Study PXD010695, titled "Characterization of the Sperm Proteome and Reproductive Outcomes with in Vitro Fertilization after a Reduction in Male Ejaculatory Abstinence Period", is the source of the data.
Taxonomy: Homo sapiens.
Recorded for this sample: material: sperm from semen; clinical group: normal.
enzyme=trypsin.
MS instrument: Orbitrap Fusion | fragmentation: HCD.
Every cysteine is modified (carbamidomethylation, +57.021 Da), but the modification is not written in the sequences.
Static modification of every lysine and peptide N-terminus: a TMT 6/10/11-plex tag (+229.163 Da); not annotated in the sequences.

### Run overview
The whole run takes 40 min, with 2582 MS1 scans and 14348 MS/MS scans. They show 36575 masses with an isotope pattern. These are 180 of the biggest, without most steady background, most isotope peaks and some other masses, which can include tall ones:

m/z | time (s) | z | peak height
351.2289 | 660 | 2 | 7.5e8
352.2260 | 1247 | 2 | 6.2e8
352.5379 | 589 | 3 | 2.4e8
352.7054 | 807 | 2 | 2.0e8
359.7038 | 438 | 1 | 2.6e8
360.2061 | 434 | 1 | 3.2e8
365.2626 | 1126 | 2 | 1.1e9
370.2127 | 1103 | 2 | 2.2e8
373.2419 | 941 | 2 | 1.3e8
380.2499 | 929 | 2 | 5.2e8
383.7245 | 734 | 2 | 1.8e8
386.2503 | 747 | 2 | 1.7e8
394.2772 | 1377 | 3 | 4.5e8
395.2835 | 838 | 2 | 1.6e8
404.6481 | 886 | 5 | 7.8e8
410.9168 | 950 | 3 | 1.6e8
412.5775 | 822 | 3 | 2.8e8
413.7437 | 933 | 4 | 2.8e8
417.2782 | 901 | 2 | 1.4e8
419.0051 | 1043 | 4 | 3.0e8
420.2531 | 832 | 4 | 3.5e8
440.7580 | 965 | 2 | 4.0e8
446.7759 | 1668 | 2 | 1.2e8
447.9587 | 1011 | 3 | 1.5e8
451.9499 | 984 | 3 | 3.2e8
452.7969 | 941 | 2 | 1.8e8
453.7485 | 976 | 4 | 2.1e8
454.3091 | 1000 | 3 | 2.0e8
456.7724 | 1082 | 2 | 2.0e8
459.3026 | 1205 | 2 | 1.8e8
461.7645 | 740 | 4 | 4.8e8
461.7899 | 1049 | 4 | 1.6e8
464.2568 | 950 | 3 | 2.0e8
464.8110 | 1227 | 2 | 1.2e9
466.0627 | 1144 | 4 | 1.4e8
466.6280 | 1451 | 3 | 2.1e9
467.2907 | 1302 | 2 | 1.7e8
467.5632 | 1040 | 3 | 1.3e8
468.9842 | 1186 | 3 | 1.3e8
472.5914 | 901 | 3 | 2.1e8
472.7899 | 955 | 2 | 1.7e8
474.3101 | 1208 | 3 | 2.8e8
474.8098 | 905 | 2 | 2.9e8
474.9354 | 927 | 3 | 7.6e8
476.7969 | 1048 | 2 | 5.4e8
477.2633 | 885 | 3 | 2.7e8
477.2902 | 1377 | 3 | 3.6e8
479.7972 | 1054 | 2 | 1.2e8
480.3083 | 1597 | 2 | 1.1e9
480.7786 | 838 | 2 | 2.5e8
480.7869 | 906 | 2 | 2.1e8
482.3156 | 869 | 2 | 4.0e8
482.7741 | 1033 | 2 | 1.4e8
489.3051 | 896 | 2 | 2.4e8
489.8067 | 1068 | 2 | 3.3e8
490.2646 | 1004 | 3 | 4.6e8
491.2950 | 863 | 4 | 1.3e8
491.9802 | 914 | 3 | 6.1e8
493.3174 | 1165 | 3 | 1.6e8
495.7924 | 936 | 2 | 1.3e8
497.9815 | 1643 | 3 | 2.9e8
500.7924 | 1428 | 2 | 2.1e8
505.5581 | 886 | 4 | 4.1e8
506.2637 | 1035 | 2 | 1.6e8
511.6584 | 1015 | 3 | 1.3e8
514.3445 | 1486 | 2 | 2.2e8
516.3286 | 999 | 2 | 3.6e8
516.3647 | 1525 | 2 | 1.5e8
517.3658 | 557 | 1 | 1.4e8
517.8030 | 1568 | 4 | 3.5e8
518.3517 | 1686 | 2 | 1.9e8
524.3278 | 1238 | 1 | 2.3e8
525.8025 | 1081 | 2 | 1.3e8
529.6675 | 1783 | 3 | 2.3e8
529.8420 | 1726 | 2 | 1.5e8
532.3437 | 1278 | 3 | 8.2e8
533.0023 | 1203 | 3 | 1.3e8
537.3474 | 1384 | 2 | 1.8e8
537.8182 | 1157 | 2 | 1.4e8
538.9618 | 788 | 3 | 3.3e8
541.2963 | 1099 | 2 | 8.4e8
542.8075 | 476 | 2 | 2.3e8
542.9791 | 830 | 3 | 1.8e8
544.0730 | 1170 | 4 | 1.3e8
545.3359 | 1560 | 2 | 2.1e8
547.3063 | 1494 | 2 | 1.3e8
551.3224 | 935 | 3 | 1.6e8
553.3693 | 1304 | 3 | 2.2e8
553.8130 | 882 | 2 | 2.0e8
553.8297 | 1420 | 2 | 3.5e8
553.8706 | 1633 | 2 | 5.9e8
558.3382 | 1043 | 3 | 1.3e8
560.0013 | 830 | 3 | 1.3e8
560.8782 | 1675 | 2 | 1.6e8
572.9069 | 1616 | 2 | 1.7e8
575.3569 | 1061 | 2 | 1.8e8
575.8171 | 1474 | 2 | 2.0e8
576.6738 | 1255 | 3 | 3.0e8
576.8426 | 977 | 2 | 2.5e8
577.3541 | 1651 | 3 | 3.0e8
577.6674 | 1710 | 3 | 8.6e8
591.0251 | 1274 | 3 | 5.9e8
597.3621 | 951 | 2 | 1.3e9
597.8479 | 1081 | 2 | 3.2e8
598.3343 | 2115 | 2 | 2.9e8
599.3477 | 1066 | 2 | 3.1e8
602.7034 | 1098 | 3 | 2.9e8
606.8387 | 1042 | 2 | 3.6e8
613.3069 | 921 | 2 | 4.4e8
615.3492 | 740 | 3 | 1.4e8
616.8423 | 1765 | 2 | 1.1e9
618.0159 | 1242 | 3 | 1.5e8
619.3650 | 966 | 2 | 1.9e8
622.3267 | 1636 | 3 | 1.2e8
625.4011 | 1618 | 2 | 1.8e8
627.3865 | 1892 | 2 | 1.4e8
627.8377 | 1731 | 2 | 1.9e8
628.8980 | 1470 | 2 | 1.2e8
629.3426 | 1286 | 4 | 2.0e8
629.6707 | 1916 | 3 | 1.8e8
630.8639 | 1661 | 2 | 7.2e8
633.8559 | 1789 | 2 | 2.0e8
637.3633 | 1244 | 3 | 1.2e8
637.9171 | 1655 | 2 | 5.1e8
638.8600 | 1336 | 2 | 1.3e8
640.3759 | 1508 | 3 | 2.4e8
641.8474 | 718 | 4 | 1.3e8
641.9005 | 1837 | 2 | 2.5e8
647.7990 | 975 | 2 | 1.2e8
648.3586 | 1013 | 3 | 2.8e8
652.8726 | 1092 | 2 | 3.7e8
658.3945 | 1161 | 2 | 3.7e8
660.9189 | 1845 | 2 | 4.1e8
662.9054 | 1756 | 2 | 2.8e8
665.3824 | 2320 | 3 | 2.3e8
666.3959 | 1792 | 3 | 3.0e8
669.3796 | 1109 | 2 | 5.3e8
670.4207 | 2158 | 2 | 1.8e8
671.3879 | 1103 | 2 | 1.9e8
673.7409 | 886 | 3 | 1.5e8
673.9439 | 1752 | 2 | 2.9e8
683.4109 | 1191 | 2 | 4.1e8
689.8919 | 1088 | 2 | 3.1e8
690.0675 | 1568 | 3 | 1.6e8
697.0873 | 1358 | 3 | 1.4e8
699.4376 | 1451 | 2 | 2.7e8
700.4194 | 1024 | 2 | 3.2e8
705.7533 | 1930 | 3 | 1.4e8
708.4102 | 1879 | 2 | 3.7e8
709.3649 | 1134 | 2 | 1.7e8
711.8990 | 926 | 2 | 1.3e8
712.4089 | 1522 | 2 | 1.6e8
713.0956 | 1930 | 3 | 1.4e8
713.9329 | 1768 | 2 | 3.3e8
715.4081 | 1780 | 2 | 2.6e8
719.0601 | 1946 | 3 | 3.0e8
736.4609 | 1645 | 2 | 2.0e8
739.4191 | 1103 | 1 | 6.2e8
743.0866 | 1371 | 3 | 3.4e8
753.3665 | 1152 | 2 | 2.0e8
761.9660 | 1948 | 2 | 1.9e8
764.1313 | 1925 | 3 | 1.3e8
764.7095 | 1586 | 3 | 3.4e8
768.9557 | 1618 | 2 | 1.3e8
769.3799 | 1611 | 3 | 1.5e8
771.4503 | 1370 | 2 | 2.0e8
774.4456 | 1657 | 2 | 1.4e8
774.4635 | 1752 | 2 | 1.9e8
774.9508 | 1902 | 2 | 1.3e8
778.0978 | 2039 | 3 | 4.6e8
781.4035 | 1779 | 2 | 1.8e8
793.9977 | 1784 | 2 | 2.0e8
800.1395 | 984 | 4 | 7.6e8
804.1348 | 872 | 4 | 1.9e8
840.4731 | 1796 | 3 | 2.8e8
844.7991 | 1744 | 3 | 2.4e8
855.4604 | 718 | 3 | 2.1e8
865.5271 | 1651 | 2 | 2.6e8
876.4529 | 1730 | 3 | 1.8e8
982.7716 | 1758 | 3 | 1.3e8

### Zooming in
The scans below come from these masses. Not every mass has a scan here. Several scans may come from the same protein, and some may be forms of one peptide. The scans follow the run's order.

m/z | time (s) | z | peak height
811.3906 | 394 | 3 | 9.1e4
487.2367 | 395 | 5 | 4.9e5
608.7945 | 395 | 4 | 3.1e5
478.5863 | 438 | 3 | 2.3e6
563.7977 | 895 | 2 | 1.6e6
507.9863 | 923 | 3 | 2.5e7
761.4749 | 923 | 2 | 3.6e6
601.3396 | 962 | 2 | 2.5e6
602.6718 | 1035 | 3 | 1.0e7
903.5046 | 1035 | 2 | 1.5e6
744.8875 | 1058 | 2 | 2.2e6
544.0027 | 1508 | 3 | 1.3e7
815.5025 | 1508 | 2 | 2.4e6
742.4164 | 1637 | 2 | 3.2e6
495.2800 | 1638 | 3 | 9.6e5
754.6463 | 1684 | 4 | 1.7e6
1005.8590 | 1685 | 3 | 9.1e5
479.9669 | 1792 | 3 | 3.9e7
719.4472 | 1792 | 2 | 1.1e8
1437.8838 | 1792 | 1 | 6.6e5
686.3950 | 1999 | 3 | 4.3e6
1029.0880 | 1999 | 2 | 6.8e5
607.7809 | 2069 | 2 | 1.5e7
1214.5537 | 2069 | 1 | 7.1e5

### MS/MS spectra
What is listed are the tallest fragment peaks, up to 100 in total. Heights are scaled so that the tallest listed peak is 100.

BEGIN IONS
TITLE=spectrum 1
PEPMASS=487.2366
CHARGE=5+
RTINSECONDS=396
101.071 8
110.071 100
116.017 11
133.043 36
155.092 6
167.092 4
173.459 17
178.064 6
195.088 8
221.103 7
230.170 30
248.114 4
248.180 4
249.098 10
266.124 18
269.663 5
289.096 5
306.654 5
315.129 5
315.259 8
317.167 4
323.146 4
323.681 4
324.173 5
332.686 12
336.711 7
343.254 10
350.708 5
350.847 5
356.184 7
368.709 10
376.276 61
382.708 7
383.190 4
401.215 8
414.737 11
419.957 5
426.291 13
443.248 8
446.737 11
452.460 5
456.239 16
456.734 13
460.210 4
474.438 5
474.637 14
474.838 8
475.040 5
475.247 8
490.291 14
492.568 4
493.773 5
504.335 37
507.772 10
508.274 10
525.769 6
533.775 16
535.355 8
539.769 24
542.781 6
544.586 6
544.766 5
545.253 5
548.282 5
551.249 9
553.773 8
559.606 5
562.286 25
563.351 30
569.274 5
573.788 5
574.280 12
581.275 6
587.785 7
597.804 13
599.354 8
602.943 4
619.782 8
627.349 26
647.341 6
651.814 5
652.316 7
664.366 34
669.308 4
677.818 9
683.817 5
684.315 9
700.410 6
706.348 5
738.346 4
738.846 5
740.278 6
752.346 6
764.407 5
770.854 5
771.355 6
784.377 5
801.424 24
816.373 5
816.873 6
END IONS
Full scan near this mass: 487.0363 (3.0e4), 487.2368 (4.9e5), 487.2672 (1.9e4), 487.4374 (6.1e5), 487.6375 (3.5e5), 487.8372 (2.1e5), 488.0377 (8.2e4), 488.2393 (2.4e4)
What it could be:
1) LM[Oxidation]HHQGECAGHQHCQK 99%
From: F-actin-capping protein subunit alpha-3 (CAPZA3, Q96KX2)
Peak identities:
* 101.071 = immonium Q
* 110.071 = immonium H
* 133.043 = immonium C(cam)
* 167.092 = GH-CO internal
* 195.088 = GH internal
* 230.170 = intact tag
* 266.124 = HQ internal
* 289.096 = CQ internal
* 315.129 = QGE internal
* 315.259 = a1
* 317.167 = b6^3+
* 323.146 = HQG internal
* 324.173 = y3-NH3^2+
* 332.686 = y3^2+
* 343.254 = b1
* 356.184 = y6^3+
* 376.276 = y1
* 382.708 = b4^2+
* 401.215 = y4^2+
* 426.291 = b2-CH4SO
* 446.737 = b5^2+
* 456.734 = y5-NH3^2+
* 474.438 = parent-CH4SO^5+
* 475.247 = b6^2+
* 490.291 = b2
* 504.335 = y2
* 533.775 = y6^2+
* 539.769 = b7^2+
* 544.586 = b12^3+
* 553.773 = y7-NH3^2+
* 562.286 = y7^2+
* 563.351 = b3-CH4SO
* 597.804 = y8^2+
* 599.354 = a3
* 619.782 = b8^2+
* 627.349 = b3
* 647.341 = y3-NH3
* 664.366 = y3
* 669.308 = y9-NH3^2+
* 677.818 = y9^2+
* 683.817 = b10^2+
* 700.410 = b4-CH4SO
* 752.346 = b11^2+
* 764.407 = b4
* 770.854 = y11^2+
* 771.355 = y11^2+ M+1
* 801.424 = y4
* 816.373 = b12^2+
* 816.873 = b12^2+ M+1

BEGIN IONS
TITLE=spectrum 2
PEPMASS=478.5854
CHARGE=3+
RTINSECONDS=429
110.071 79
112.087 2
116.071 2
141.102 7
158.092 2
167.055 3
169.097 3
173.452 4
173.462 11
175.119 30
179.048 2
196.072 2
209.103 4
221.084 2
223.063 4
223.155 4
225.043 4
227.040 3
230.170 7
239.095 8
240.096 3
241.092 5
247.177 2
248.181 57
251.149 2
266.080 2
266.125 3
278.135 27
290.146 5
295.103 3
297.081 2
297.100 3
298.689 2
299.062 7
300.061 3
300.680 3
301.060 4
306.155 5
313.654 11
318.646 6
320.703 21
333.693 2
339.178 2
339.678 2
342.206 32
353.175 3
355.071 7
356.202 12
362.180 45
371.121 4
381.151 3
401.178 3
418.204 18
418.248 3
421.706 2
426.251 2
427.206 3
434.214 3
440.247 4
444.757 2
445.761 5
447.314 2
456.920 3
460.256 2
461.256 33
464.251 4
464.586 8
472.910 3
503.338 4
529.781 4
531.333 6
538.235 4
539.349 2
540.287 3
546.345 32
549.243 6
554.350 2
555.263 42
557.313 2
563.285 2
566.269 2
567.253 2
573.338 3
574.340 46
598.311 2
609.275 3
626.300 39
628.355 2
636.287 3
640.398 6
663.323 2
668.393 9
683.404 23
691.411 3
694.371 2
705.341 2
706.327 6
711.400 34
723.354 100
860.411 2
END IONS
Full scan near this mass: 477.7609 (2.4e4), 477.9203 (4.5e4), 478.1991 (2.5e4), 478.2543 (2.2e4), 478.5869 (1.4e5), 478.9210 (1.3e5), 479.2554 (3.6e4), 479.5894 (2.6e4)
What it could be: none found

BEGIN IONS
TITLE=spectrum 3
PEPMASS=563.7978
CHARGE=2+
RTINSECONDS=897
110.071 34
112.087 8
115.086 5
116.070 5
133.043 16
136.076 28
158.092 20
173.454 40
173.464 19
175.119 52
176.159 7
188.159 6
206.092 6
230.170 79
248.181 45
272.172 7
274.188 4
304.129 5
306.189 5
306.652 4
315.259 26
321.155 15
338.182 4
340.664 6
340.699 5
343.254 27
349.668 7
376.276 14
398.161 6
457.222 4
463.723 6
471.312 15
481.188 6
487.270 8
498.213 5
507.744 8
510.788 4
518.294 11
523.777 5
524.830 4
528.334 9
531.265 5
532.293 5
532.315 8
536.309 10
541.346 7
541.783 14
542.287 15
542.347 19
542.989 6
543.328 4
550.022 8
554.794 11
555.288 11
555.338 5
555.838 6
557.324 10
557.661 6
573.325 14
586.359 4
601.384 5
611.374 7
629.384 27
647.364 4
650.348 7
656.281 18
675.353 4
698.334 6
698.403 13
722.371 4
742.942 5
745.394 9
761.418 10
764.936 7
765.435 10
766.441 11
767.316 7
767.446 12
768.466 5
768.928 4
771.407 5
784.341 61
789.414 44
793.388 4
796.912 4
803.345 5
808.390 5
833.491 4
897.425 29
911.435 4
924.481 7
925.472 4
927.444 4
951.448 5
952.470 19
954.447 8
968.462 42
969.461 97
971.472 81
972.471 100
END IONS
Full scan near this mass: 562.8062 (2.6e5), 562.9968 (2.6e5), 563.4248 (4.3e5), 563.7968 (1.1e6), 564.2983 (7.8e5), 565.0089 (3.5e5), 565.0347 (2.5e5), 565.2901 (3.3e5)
What it could be:
1) IQGTCYR 99%
From: Beta-defensin 1 (DEFB1, P60022)
Peak identities:
* 112.087 = immonium R-NH3
* 133.043 = immonium C(cam)
* 136.076 = immonium Y
* 158.092 = y1-NH3
* 175.119 = y1
* 230.170 = intact tag
* 315.259 = a1
* 321.155 = y2-NH3
* 338.182 = y2
* 343.254 = b1
* 471.312 = b2
* 481.188 = y3-NH3
* 498.213 = y3
* 528.334 = b3
* 554.794 = parent-H2O^2+
* 555.288 = parent-NH3^2+
* 601.384 = a4
* 611.374 = b4-H2O
* 629.384 = b4
* 656.281 = y5
* 761.418 = a5
* 767.316 = y6-NH3
* 771.407 = b5-H2O
* 784.341 = y6
* 789.414 = b5
* 924.481 = a6
* 952.470 = b6

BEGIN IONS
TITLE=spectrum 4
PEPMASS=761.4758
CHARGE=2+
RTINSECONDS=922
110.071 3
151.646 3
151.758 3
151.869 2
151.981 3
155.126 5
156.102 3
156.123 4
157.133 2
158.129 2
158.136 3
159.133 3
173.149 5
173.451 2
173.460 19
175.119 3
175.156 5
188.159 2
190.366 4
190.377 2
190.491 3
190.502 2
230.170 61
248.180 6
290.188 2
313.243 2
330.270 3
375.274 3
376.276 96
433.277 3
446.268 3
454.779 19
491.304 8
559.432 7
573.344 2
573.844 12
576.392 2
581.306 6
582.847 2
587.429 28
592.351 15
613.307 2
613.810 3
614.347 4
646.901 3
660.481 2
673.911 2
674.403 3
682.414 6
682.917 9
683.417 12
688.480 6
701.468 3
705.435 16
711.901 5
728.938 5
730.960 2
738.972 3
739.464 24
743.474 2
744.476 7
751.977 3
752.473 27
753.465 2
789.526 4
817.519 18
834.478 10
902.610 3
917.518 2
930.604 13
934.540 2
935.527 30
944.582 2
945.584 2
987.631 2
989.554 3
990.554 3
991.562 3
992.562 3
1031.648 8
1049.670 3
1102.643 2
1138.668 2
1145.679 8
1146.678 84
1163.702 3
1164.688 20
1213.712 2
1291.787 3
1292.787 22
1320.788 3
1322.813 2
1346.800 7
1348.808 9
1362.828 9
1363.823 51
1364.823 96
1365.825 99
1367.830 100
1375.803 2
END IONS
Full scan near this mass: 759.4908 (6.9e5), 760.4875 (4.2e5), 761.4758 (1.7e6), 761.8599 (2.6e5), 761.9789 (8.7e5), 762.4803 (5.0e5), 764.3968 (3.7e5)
What it could be:
1) KTEITDK 99%
From: RuvB-like 1 (RUVBL1, Q9Y265)
Peak identities:
* 230.170 = intact tag
* 376.276 = y1
* 491.304 = y2
* 559.432 = a1
* 573.844 = b6^2+
* 587.429 = b1
* 592.351 = y3
* 660.481 = a2
* 688.480 = b2
* 705.435 = y4
* 752.473 = parent-H2O^2+
* 789.526 = a3
* 817.519 = b3
* 834.478 = y5
* 902.610 = a4
* 917.518 = y6-H2O
* 930.604 = b4
* 935.527 = y6
* 1031.648 = b5
* 1146.678 = b6

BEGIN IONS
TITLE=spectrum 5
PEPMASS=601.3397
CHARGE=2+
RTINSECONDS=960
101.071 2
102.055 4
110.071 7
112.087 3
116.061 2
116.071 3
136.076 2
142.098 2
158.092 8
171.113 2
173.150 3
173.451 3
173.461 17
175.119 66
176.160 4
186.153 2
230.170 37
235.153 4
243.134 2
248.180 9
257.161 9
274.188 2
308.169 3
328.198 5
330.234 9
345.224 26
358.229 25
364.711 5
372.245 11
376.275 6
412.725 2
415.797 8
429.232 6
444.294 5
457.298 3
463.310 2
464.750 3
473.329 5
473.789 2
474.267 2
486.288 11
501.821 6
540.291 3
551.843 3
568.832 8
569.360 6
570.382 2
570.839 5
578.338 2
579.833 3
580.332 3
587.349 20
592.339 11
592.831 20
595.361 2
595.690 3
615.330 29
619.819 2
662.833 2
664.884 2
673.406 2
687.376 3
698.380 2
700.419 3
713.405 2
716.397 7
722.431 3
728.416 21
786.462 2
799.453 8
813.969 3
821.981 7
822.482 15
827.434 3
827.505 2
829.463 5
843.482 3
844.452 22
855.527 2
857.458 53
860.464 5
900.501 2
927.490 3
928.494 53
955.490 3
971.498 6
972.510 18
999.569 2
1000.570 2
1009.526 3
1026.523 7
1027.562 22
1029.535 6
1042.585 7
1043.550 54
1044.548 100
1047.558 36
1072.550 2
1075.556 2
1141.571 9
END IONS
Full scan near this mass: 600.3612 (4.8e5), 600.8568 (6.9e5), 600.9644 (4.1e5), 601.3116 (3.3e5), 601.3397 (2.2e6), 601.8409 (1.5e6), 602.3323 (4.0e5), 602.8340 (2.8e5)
What it could be:
1) QQELEAVR 99%
From: Switch-associated protein 70 (SWAP70, Q9UH65)
Peak identities:
* 101.071 = immonium Q
* 102.055 = immonium E
* 112.087 = immonium R-NH3
* 158.092 = y1-NH3
* 171.113 = AV internal
* 175.119 = y1
* 230.170 = intact tag
* 243.134 = EL internal
* 257.161 = y2-NH3
* 274.188 = y2
* 328.198 = y3-NH3
* 330.234 = a1
* 345.224 = y3
* 358.229 = b1
* 474.267 = y4
* 486.288 = b2
* 587.349 = y5
* 592.339 = parent-H2O^2+
* 592.831 = parent-NH3^2+
* 615.330 = b3
* 698.380 = y6-H2O
* 700.419 = a4
* 716.397 = y6
* 728.416 = b4
* 827.434 = y7-NH3
* 829.463 = a5
* 844.452 = y7
* 857.458 = b5
* 900.501 = a6
* 928.494 = b6
* 999.569 = a7
* 1000.570 = a7 M+1
* 1027.562 = b7

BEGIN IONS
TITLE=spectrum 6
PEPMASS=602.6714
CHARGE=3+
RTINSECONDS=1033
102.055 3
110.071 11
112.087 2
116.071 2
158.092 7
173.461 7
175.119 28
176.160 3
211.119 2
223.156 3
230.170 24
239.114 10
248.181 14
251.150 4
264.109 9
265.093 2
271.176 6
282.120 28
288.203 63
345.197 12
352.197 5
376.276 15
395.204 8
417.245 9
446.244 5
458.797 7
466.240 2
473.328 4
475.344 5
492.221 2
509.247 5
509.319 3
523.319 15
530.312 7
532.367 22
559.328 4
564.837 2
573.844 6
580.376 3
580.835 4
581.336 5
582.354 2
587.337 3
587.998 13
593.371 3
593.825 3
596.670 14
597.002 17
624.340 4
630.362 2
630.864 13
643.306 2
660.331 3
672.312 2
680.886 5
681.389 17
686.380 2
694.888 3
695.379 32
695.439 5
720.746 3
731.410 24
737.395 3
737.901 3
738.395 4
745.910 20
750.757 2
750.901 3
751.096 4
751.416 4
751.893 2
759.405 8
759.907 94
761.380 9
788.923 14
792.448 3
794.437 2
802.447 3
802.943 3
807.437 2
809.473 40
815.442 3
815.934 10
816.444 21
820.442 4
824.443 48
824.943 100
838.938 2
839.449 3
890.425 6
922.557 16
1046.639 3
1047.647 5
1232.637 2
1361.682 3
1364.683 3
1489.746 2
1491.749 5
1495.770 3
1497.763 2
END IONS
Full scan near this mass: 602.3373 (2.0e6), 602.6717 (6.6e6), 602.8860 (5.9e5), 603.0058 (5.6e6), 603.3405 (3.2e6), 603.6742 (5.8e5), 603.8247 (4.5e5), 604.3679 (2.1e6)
What it could be:
1) DTLKETNEELR 99%
From: Protein Hook homolog 1 (HOOK1, Q9UJC3)
Peak identities:
* 102.055 = immonium E
* 112.087 = immonium R-NH3
* 158.092 = y1-NH3
* 175.119 = y1
* 230.170 = intact tag
* 271.176 = y2-NH3
* 288.203 = y2
* 345.197 = b1
* 417.245 = y3
* 446.244 = b2
* 458.797 = b4^2+
* 523.319 = b5^2+
* 559.328 = b3
* 564.837 = b6-H2O^2+
* 573.844 = b6^2+
* 596.670 = parent-H2O^3+
* 597.002 = parent-NH3^3+
* 624.340 = y8^2+
* 630.864 = b7^2+
* 643.306 = y5-NH3
* 660.331 = y5
* 680.886 = y9^2+
* 686.380 = b8-H2O^2+
* 695.379 = b8^2+
* 731.410 = y10^2+
* 750.901 = b9-H2O^2+
* 759.907 = b9^2+
* 761.380 = y6
* 807.437 = b10-H2O^2+
* 816.444 = b10^2+
* 890.425 = y7

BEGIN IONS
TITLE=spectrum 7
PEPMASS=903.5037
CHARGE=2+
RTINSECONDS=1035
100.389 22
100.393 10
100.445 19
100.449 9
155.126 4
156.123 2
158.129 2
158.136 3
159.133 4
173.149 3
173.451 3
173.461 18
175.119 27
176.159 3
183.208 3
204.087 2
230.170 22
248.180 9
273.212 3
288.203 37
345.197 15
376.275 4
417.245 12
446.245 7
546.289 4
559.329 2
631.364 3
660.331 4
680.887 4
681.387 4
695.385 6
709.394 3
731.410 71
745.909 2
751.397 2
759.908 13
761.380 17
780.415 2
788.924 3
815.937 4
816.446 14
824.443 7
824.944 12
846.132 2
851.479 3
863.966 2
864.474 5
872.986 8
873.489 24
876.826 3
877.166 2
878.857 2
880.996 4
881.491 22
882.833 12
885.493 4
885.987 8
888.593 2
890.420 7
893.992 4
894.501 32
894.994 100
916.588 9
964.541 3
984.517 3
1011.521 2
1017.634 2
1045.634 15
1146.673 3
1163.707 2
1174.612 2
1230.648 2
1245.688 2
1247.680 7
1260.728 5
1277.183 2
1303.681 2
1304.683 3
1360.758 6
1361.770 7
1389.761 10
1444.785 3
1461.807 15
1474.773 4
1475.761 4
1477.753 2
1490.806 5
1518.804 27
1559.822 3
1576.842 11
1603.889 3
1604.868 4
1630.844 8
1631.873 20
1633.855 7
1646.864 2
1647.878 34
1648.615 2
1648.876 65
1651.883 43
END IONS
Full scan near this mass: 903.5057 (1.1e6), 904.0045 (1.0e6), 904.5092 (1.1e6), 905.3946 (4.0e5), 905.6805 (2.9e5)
The same neutral mass as scan 6, in a different charge state and at about the same time. Shared peaks include that scan's y1, y2, y3, y5, y6, y7, y9^2+ and y10^2+.
What it could be:
1) DTLKETNEELR 99%
From: Protein Hook homolog 1 (HOOK1, Q9UJC3)
Peak identities:
* 175.119 = y1
* 230.170 = intact tag
* 288.203 = y2
* 345.197 = b1
* 417.245 = y3
* 446.245 = b2
* 546.289 = y4
* 559.329 = b3
* 660.331 = y5
* 680.887 = y9^2+
* 681.387 = y9^2+ M+1
* 695.385 = b8^2+
* 731.410 = y10^2+
* 751.397 = b9-NH3^2+
* 759.908 = b9^2+
* 761.380 = y6
* 816.446 = b10^2+
* 888.593 = a4
* 890.420 = y7
* 894.501 = parent-H2O^2+
* 894.994 = parent-NH3^2+
* 916.588 = b4
* 1017.634 = a5
* 1045.634 = b5
* 1146.673 = b6
* 1230.648 = y8-NH3
* 1247.680 = y8
* 1260.728 = b7
* 1360.758 = y9
* 1361.770 = a8
* 1389.761 = b8
* 1444.785 = y10-NH3
* 1461.807 = y10
* 1490.806 = a9
* 1518.804 = b9

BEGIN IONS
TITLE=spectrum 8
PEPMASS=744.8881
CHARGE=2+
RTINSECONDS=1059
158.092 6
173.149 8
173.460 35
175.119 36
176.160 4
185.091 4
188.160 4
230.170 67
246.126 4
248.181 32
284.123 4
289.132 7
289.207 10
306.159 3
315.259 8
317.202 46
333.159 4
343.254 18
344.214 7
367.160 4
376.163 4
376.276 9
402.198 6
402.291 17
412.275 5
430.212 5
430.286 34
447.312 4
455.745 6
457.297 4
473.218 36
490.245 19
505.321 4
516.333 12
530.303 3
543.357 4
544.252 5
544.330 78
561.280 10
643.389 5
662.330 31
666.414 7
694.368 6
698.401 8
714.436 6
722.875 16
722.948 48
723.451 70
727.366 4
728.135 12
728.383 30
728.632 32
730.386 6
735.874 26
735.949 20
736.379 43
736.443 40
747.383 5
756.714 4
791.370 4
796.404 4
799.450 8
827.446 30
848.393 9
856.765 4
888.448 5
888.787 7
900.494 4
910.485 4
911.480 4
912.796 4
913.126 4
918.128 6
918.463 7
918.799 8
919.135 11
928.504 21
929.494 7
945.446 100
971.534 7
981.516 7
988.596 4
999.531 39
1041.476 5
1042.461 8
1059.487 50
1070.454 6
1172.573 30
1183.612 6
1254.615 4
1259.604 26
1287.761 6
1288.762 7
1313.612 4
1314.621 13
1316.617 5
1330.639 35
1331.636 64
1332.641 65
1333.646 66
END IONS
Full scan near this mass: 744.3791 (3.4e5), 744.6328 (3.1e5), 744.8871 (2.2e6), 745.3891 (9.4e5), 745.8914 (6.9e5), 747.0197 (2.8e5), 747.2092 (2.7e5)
What it could be:
1) SINPGETAPSMR 99%
From: Gamma-secretase subunit APH-1B (APH1B, Q8WW43)
Peak identities:
* 158.092 = y1-NH3
* 175.119 = y1
* 185.091 = PS internal
* 230.170 = intact tag
* 284.123 = PGE internal
* 289.132 = y2-NH3
* 289.207 = a1
* 306.159 = y2
* 317.202 = b1
* 376.163 = y3-NH3
* 402.291 = a2
* 412.275 = b2-H2O
* 430.286 = b2
* 490.245 = y4
* 516.333 = a3
* 544.252 = y5-NH3
* 544.330 = b3
* 561.280 = y5
* 662.330 = y6
* 698.401 = b5
* 736.379 = parent-NH3^2+
* 791.370 = y7
* 799.450 = a6
* 827.446 = b6
* 848.393 = y8
* 910.485 = b7-H2O
* 911.480 = b7-H2O M+1
* 945.446 = y9
* 971.534 = a8
* 981.516 = b8-H2O
* 999.531 = b8
* 1041.476 = y10-H2O
* 1042.461 = y10-NH3
* 1059.487 = y10
* 1172.573 = y11
* 1183.612 = b10

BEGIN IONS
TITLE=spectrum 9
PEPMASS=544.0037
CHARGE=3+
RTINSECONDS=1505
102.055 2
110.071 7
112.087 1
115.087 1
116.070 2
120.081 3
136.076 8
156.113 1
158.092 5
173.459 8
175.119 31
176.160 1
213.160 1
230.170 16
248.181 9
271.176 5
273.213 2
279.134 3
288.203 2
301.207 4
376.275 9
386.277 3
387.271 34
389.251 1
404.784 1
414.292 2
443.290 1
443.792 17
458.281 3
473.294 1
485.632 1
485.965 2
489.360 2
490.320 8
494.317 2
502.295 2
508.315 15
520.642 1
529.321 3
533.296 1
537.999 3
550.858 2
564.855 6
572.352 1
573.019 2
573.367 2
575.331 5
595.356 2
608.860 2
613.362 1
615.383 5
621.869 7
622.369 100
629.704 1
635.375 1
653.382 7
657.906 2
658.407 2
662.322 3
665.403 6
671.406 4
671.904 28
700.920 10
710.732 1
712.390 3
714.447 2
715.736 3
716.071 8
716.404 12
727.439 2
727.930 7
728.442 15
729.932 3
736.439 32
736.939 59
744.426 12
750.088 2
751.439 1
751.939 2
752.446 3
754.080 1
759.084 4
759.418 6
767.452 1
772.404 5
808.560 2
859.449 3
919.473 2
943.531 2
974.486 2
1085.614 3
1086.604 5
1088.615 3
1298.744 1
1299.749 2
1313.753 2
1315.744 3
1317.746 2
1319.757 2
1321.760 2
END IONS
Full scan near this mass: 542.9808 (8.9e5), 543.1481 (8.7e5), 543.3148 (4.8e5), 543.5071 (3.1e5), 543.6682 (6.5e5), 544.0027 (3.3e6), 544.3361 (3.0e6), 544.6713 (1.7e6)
What it could be:
1) ALKDEIDVLR 99%
From: Protein Hook homolog 1 (HOOK1, Q9UJC3)
Peak identities:
* 102.055 = immonium E
* 112.087 = immonium R-NH3
* 158.092 = y1-NH3
* 175.119 = y1
* 213.160 = VL internal
* 230.170 = intact tag
* 271.176 = y2-NH3
* 273.213 = a1
* 288.203 = y2
* 301.207 = b1
* 386.277 = b3^2+
* 387.271 = y3
* 414.292 = b2
* 443.792 = b4^2+
* 473.294 = KD internal
* 502.295 = y4
* 508.315 = b5^2+
* 537.999 = parent-H2O^3+
* 564.855 = b6^2+
* 608.860 = y8^2+
* 613.362 = b7-H2O^2+
* 615.383 = y5
* 622.369 = b7^2+
* 665.403 = y9^2+
* 671.904 = b8^2+
* 728.442 = b9^2+
* 744.426 = y6
* 859.449 = y7

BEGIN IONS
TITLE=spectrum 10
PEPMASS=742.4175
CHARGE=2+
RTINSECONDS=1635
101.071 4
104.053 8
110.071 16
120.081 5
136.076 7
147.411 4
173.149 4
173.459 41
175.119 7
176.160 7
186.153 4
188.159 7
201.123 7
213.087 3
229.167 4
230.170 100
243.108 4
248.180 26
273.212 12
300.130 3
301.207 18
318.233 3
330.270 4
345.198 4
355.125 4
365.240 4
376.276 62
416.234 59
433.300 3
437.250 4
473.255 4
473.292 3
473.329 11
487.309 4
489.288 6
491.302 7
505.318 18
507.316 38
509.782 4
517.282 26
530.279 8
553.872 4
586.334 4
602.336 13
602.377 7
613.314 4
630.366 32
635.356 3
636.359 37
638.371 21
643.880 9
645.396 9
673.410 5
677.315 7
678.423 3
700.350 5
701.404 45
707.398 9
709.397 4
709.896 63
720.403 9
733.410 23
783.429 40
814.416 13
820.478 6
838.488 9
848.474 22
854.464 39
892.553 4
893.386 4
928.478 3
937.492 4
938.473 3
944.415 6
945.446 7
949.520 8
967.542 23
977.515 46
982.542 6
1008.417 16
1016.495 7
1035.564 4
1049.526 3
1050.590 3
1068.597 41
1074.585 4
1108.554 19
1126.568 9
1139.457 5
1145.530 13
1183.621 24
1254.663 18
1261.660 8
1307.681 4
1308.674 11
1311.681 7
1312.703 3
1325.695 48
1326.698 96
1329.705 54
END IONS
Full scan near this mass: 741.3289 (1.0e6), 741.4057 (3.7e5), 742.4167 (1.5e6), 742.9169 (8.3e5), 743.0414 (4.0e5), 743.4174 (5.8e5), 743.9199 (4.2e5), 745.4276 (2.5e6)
What it could be:
1) ADTLAFEMK 99%
From: Protein Hook homolog 1 (HOOK1, Q9UJC3)
Peak identities:
* 104.053 = immonium M
* 120.081 = immonium F
* 230.170 = intact tag
* 273.212 = a1
* 301.207 = b1
* 376.276 = y1
* 416.234 = b2
* 489.288 = a3
* 507.316 = y2
* 517.282 = b3
* 630.366 = b4
* 636.359 = y3
* 673.410 = a5
* 701.404 = b5
* 733.410 = parent-H2O^2+
* 783.429 = y4
* 820.478 = a6
* 848.474 = b6
* 854.464 = y5
* 949.520 = a7
* 967.542 = y6
* 977.515 = b7
* 1050.590 = y7-H2O
* 1068.597 = y7
* 1108.554 = b8
* 1183.621 = y8
Apparently also in the isolation window: NADM[Oxidation]SEDMQQDAVDCATQAMEK, 4+, precursor 741.33. Ions: y2 505.318, b3 530.279, b4 677.315, y4 707.398, b6 893.386, b7 1008.417, b8 1139.457

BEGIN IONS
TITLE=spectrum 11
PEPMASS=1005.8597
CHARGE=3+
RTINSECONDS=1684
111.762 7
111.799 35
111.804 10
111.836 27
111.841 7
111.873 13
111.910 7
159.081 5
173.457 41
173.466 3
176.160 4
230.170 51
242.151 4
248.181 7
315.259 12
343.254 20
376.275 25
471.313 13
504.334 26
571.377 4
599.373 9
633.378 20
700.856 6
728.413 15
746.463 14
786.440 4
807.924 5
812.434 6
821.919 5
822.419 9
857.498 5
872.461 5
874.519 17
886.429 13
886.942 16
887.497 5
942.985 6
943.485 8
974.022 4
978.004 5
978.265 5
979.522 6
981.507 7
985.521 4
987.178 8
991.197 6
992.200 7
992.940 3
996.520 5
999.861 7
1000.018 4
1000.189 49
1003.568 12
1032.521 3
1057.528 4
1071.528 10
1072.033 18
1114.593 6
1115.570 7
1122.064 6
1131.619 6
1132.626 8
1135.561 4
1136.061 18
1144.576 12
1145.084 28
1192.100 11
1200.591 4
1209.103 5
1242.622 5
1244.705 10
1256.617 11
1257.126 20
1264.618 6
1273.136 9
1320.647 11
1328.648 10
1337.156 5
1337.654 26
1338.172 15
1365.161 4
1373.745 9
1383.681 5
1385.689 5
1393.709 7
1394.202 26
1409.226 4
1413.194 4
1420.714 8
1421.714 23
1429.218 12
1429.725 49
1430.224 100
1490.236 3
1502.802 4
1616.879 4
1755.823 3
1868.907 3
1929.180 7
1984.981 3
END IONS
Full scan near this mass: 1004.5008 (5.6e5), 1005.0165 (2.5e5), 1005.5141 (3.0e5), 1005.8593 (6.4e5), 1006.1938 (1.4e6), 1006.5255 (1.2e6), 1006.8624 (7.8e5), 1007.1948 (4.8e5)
What it could be:
1) LQQEGSENERIEELQEQLEQK 99%
From: Protein Hook homolog 1 (HOOK1, Q9UJC3)
Peak identities:
* 230.170 = intact tag
* 315.259 = a1
* 343.254 = b1
* 376.275 = y1
* 471.313 = b2
* 504.334 = y2
* 571.377 = a3
* 599.373 = b3
* 633.378 = y3
* 700.856 = b10^2+
* 728.413 = b4
* 746.463 = y4
* 821.919 = b12^2+
* 822.419 = b12^2+ M+1
* 857.498 = y5-NH3
* 872.461 = b6
* 874.519 = y5
* 886.429 = b13^2+
* 942.985 = b14^2+
* 943.485 = b14^2+ M+1
* 999.861 = parent-H2O^3+
* 1000.189 = parent-NH3^3+
* 1003.568 = y6
* 1071.528 = b16^2+
* 1072.033 = b16^2+ M+1
* 1114.593 = y7-NH3
* 1115.570 = b8
* 1131.619 = y7
* 1132.626 = y7 M+1
* 1135.561 = b17^2+
* 1136.061 = y17-NH3^2+
* 1144.576 = y17^2+
* 1145.084 = y17^2+ M+1
* 1192.100 = b18^2+
* 1200.591 = y18-NH3^2+
* 1209.103 = y18^2+
* 1244.705 = y8
* 1256.617 = b19^2+
* 1257.126 = b19^2+ M+1
* 1264.618 = y19-NH3^2+
* 1273.136 = y19^2+
* 1320.647 = b20^2+
* 1328.648 = y20-NH3^2+
* 1337.156 = y20^2+
* 1373.745 = y9
* 1383.681 = b10-NH3
* 1502.802 = y10

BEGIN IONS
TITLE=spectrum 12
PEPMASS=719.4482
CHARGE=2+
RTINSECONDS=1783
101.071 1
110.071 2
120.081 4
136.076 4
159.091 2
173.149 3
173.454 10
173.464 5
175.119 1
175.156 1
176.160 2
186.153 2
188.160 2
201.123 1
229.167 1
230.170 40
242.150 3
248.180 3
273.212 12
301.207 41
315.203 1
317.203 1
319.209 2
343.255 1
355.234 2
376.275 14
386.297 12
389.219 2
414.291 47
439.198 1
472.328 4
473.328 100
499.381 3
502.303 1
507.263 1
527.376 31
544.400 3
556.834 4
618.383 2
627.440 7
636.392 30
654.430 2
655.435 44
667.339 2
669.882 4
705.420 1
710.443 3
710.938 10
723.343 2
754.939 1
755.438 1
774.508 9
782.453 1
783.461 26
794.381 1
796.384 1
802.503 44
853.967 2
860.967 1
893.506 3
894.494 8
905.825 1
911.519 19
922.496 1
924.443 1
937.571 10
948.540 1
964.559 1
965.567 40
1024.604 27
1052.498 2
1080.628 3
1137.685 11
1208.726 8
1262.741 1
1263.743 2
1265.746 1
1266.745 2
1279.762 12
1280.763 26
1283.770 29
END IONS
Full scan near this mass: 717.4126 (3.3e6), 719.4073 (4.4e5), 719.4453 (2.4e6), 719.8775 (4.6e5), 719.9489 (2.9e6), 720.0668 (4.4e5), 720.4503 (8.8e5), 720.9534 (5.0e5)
What it could be:
1) AILQFYPK 99%
From: Angiotensin-converting enzyme (ACE, P12821)
Peak identities:
* 101.071 = immonium Q
* 120.081 = immonium F
* 136.076 = immonium Y
* 230.170 = intact tag
* 242.150 = LQ internal
* 273.212 = a1
* 301.207 = b1
* 355.234 = ILQ internal
* 376.275 = y1
* 386.297 = a2
* 389.219 = LQF internal
* 414.291 = b2
* 439.198 = QFY internal
* 473.328 = y2
* 499.381 = a3
* 502.303 = ILQF internal
* 527.376 = b3
* 618.383 = y3-H2O
* 627.440 = a4
* 636.392 = y3
* 655.435 = b4
* 710.443 = parent-H2O^2+
* 710.938 = parent-NH3^2+
* 774.508 = a5
* 783.461 = y4
* 802.503 = b5
* 894.494 = y5-NH3
* 911.519 = y5
* 937.571 = a6
* 948.540 = b6-NH3
* 965.567 = b6
* 1024.604 = y6
* 1137.685 = y7

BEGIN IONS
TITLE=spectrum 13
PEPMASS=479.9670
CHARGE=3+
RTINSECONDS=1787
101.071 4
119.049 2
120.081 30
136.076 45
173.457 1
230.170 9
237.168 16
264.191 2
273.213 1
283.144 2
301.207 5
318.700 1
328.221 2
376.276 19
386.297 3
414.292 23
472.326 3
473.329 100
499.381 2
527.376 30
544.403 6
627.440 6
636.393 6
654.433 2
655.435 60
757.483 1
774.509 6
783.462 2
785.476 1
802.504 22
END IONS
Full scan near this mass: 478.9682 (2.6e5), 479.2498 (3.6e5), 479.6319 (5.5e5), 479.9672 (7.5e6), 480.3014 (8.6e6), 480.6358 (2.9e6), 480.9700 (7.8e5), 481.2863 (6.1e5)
Same neutral mass as scan 12, in a different charge state and at about the same time. Recurring here: that scan's b2, b3, b4, b5, y1, y2, y3 and y4.
What it could be:
1) AILQFYPK 99%
From: Angiotensin-converting enzyme (ACE, P12821)
Peak identities:
* 101.071 = immonium Q
* 120.081 = immonium F
* 136.076 = immonium Y
* 230.170 = intact tag
* 237.168 = y2^2+
* 273.213 = a1
* 301.207 = b1
* 318.700 = y3^2+
* 376.276 = y1
* 386.297 = a2
* 414.292 = b2
* 473.329 = y2
* 499.381 = a3
* 527.376 = b3
* 627.440 = a4
* 636.393 = y3
* 655.435 = b4
* 774.509 = a5
* 783.462 = y4
* 785.476 = b5-NH3
* 802.504 = b5

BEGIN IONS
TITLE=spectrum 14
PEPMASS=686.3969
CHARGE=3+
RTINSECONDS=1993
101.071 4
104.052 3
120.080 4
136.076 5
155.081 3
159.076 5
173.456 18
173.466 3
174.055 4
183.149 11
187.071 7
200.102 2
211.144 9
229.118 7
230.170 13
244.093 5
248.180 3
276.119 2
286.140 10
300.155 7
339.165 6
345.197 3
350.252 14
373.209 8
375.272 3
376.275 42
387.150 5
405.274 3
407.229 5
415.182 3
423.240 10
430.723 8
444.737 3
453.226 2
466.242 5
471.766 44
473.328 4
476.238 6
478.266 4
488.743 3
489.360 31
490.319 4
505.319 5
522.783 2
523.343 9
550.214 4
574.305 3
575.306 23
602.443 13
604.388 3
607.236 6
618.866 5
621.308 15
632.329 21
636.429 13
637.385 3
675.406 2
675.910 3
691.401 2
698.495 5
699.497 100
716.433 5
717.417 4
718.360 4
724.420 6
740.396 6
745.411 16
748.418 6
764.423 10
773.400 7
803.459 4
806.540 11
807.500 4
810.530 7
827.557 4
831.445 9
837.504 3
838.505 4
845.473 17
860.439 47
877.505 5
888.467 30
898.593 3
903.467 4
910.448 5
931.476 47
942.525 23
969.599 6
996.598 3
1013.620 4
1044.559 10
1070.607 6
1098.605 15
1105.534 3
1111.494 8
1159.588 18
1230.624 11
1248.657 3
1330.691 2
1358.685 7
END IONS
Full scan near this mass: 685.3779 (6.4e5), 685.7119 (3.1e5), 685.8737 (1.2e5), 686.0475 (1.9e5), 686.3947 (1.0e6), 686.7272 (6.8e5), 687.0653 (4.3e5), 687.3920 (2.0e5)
What it could be:
1) DMVGLDALDAQPLLK 99%
From: Angiotensin-converting enzyme (ACE, P12821)
Peak identities:
* 101.071 = immonium Q
* 104.052 = immonium M
* 159.076 = DA-CO internal
* 183.149 = PL-CO internal
* 187.071 = DA internal
* 200.102 = AQ internal
* 211.144 = PL internal
* 229.118 = LD internal
* 230.170 = intact tag
* 286.140 = GLD internal
* 300.155 = LDA internal
* 345.197 = b1
* 350.252 = y4^2+
* 376.275 = y1
* 415.182 = DALD internal
* 476.238 = b2
* 489.360 = y2
* 575.306 = b3
* 602.443 = y3
* 632.329 = b4
* 699.497 = y4
* 717.417 = a5
* 745.411 = b5
* 810.530 = y5-NH3
* 827.557 = y5
* 860.439 = b6
* 898.593 = y6
* 931.476 = b7
* 996.598 = y7-NH3
* 1013.620 = y7
* 1044.559 = b8
* 1159.588 = b9
* 1230.624 = b10
* 1330.691 = a11
* 1358.685 = b11

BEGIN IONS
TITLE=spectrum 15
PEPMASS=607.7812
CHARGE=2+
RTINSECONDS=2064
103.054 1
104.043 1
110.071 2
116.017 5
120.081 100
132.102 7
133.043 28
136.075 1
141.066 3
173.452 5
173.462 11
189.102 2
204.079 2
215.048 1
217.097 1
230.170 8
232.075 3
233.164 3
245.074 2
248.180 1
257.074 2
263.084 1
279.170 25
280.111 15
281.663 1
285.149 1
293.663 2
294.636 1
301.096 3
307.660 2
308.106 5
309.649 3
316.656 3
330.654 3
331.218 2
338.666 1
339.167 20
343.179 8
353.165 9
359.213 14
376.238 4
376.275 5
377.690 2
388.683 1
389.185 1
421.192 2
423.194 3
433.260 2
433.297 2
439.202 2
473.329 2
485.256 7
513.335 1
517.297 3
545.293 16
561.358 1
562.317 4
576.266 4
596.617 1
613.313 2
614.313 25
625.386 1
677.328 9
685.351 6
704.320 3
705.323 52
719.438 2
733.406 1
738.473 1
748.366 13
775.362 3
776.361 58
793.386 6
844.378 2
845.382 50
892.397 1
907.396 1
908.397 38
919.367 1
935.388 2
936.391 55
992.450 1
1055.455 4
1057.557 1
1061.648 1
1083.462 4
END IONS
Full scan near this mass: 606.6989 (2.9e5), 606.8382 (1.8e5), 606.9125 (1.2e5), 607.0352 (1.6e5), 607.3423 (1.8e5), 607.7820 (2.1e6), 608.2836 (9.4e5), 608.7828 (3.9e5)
What it could be:
1) EWCACFL 99%
From: Barrier-to-autointegration factor-like protein (BANF2, Q9H503)
Peak identities:
* 120.081 = immonium F
* 132.102 = y1
* 133.043 = immonium C(cam)
* 204.079 = CA-CO internal
* 230.170 = intact tag
* 232.075 = CA internal
* 279.170 = y2
* 280.111 = CF-CO internal
* 308.106 = CF internal
* 331.218 = a1
* 359.213 = b1
* 421.192 = y3-H2O
* 439.202 = y3
* 517.297 = a2
* 545.293 = b2
* 677.328 = a3
* 705.323 = b3
* 748.366 = a4
* 776.361 = b4
* 908.397 = a5
* 936.391 = b5
* 1083.462 = b6

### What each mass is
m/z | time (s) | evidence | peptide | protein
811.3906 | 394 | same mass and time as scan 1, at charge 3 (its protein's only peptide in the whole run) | LM[Oxidation]HHQGECAGHQHCQK | CAPZA3 (rests on one peptide)
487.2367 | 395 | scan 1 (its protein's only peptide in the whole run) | LM[Oxidation]HHQGECAGHQHCQK | CAPZA3 (rests on one peptide)
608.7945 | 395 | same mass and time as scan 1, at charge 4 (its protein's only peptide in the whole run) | LM[Oxidation]HHQGECAGHQHCQK | CAPZA3 (rests on one peptide)
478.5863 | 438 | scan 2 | unknown | -
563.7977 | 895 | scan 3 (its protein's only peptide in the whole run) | IQGTCYR | DEFB1 (rests on one peptide)
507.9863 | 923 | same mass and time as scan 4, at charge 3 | KTEITDK | RUVBL1
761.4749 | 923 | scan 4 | KTEITDK | RUVBL1
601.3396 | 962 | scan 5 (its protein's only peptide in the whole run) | QQELEAVR | SWAP70 (rests on one peptide)
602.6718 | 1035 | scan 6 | DTLKETNEELR | HOOK1
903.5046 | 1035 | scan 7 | DTLKETNEELR | HOOK1
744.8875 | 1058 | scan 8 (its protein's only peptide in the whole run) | SINPGETAPSMR | APH1B (rests on one peptide)
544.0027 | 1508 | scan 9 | ALKDEIDVLR | HOOK1
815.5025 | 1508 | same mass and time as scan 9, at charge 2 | ALKDEIDVLR | HOOK1
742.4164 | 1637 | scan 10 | ADTLAFEMK | HOOK1
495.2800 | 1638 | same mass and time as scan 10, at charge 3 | ADTLAFEMK | HOOK1
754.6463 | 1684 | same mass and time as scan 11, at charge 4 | LQQEGSENERIEELQEQLEQK | HOOK1
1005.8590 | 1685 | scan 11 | LQQEGSENERIEELQEQLEQK | HOOK1
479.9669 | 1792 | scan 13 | AILQFYPK | ACE
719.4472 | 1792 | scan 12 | AILQFYPK | ACE
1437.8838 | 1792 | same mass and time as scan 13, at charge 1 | AILQFYPK | ACE
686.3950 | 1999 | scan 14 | DMVGLDALDAQPLLK | ACE
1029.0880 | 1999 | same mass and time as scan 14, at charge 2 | DMVGLDALDAQPLLK | ACE
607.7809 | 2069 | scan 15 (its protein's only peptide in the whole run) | EWCACFL | BANF2 (rests on one peptide)
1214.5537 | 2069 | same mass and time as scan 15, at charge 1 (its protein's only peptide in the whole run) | EWCACFL | BANF2 (rests on one peptide)

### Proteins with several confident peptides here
- Scans 6, 7, 9, 10 and 11: 4 peptides of Protein Hook homolog 1 (HOOK1, Q9UJC3). These scans cover residues 301-310, 392-400, 421-431 and 479-499 of its 728 residues.
- Scans 12, 13 and 14: 2 peptides of Angiotensin-converting enzyme (ACE, P12821). These scans cover residues 587-601 and 797-804 of its 1306 residues.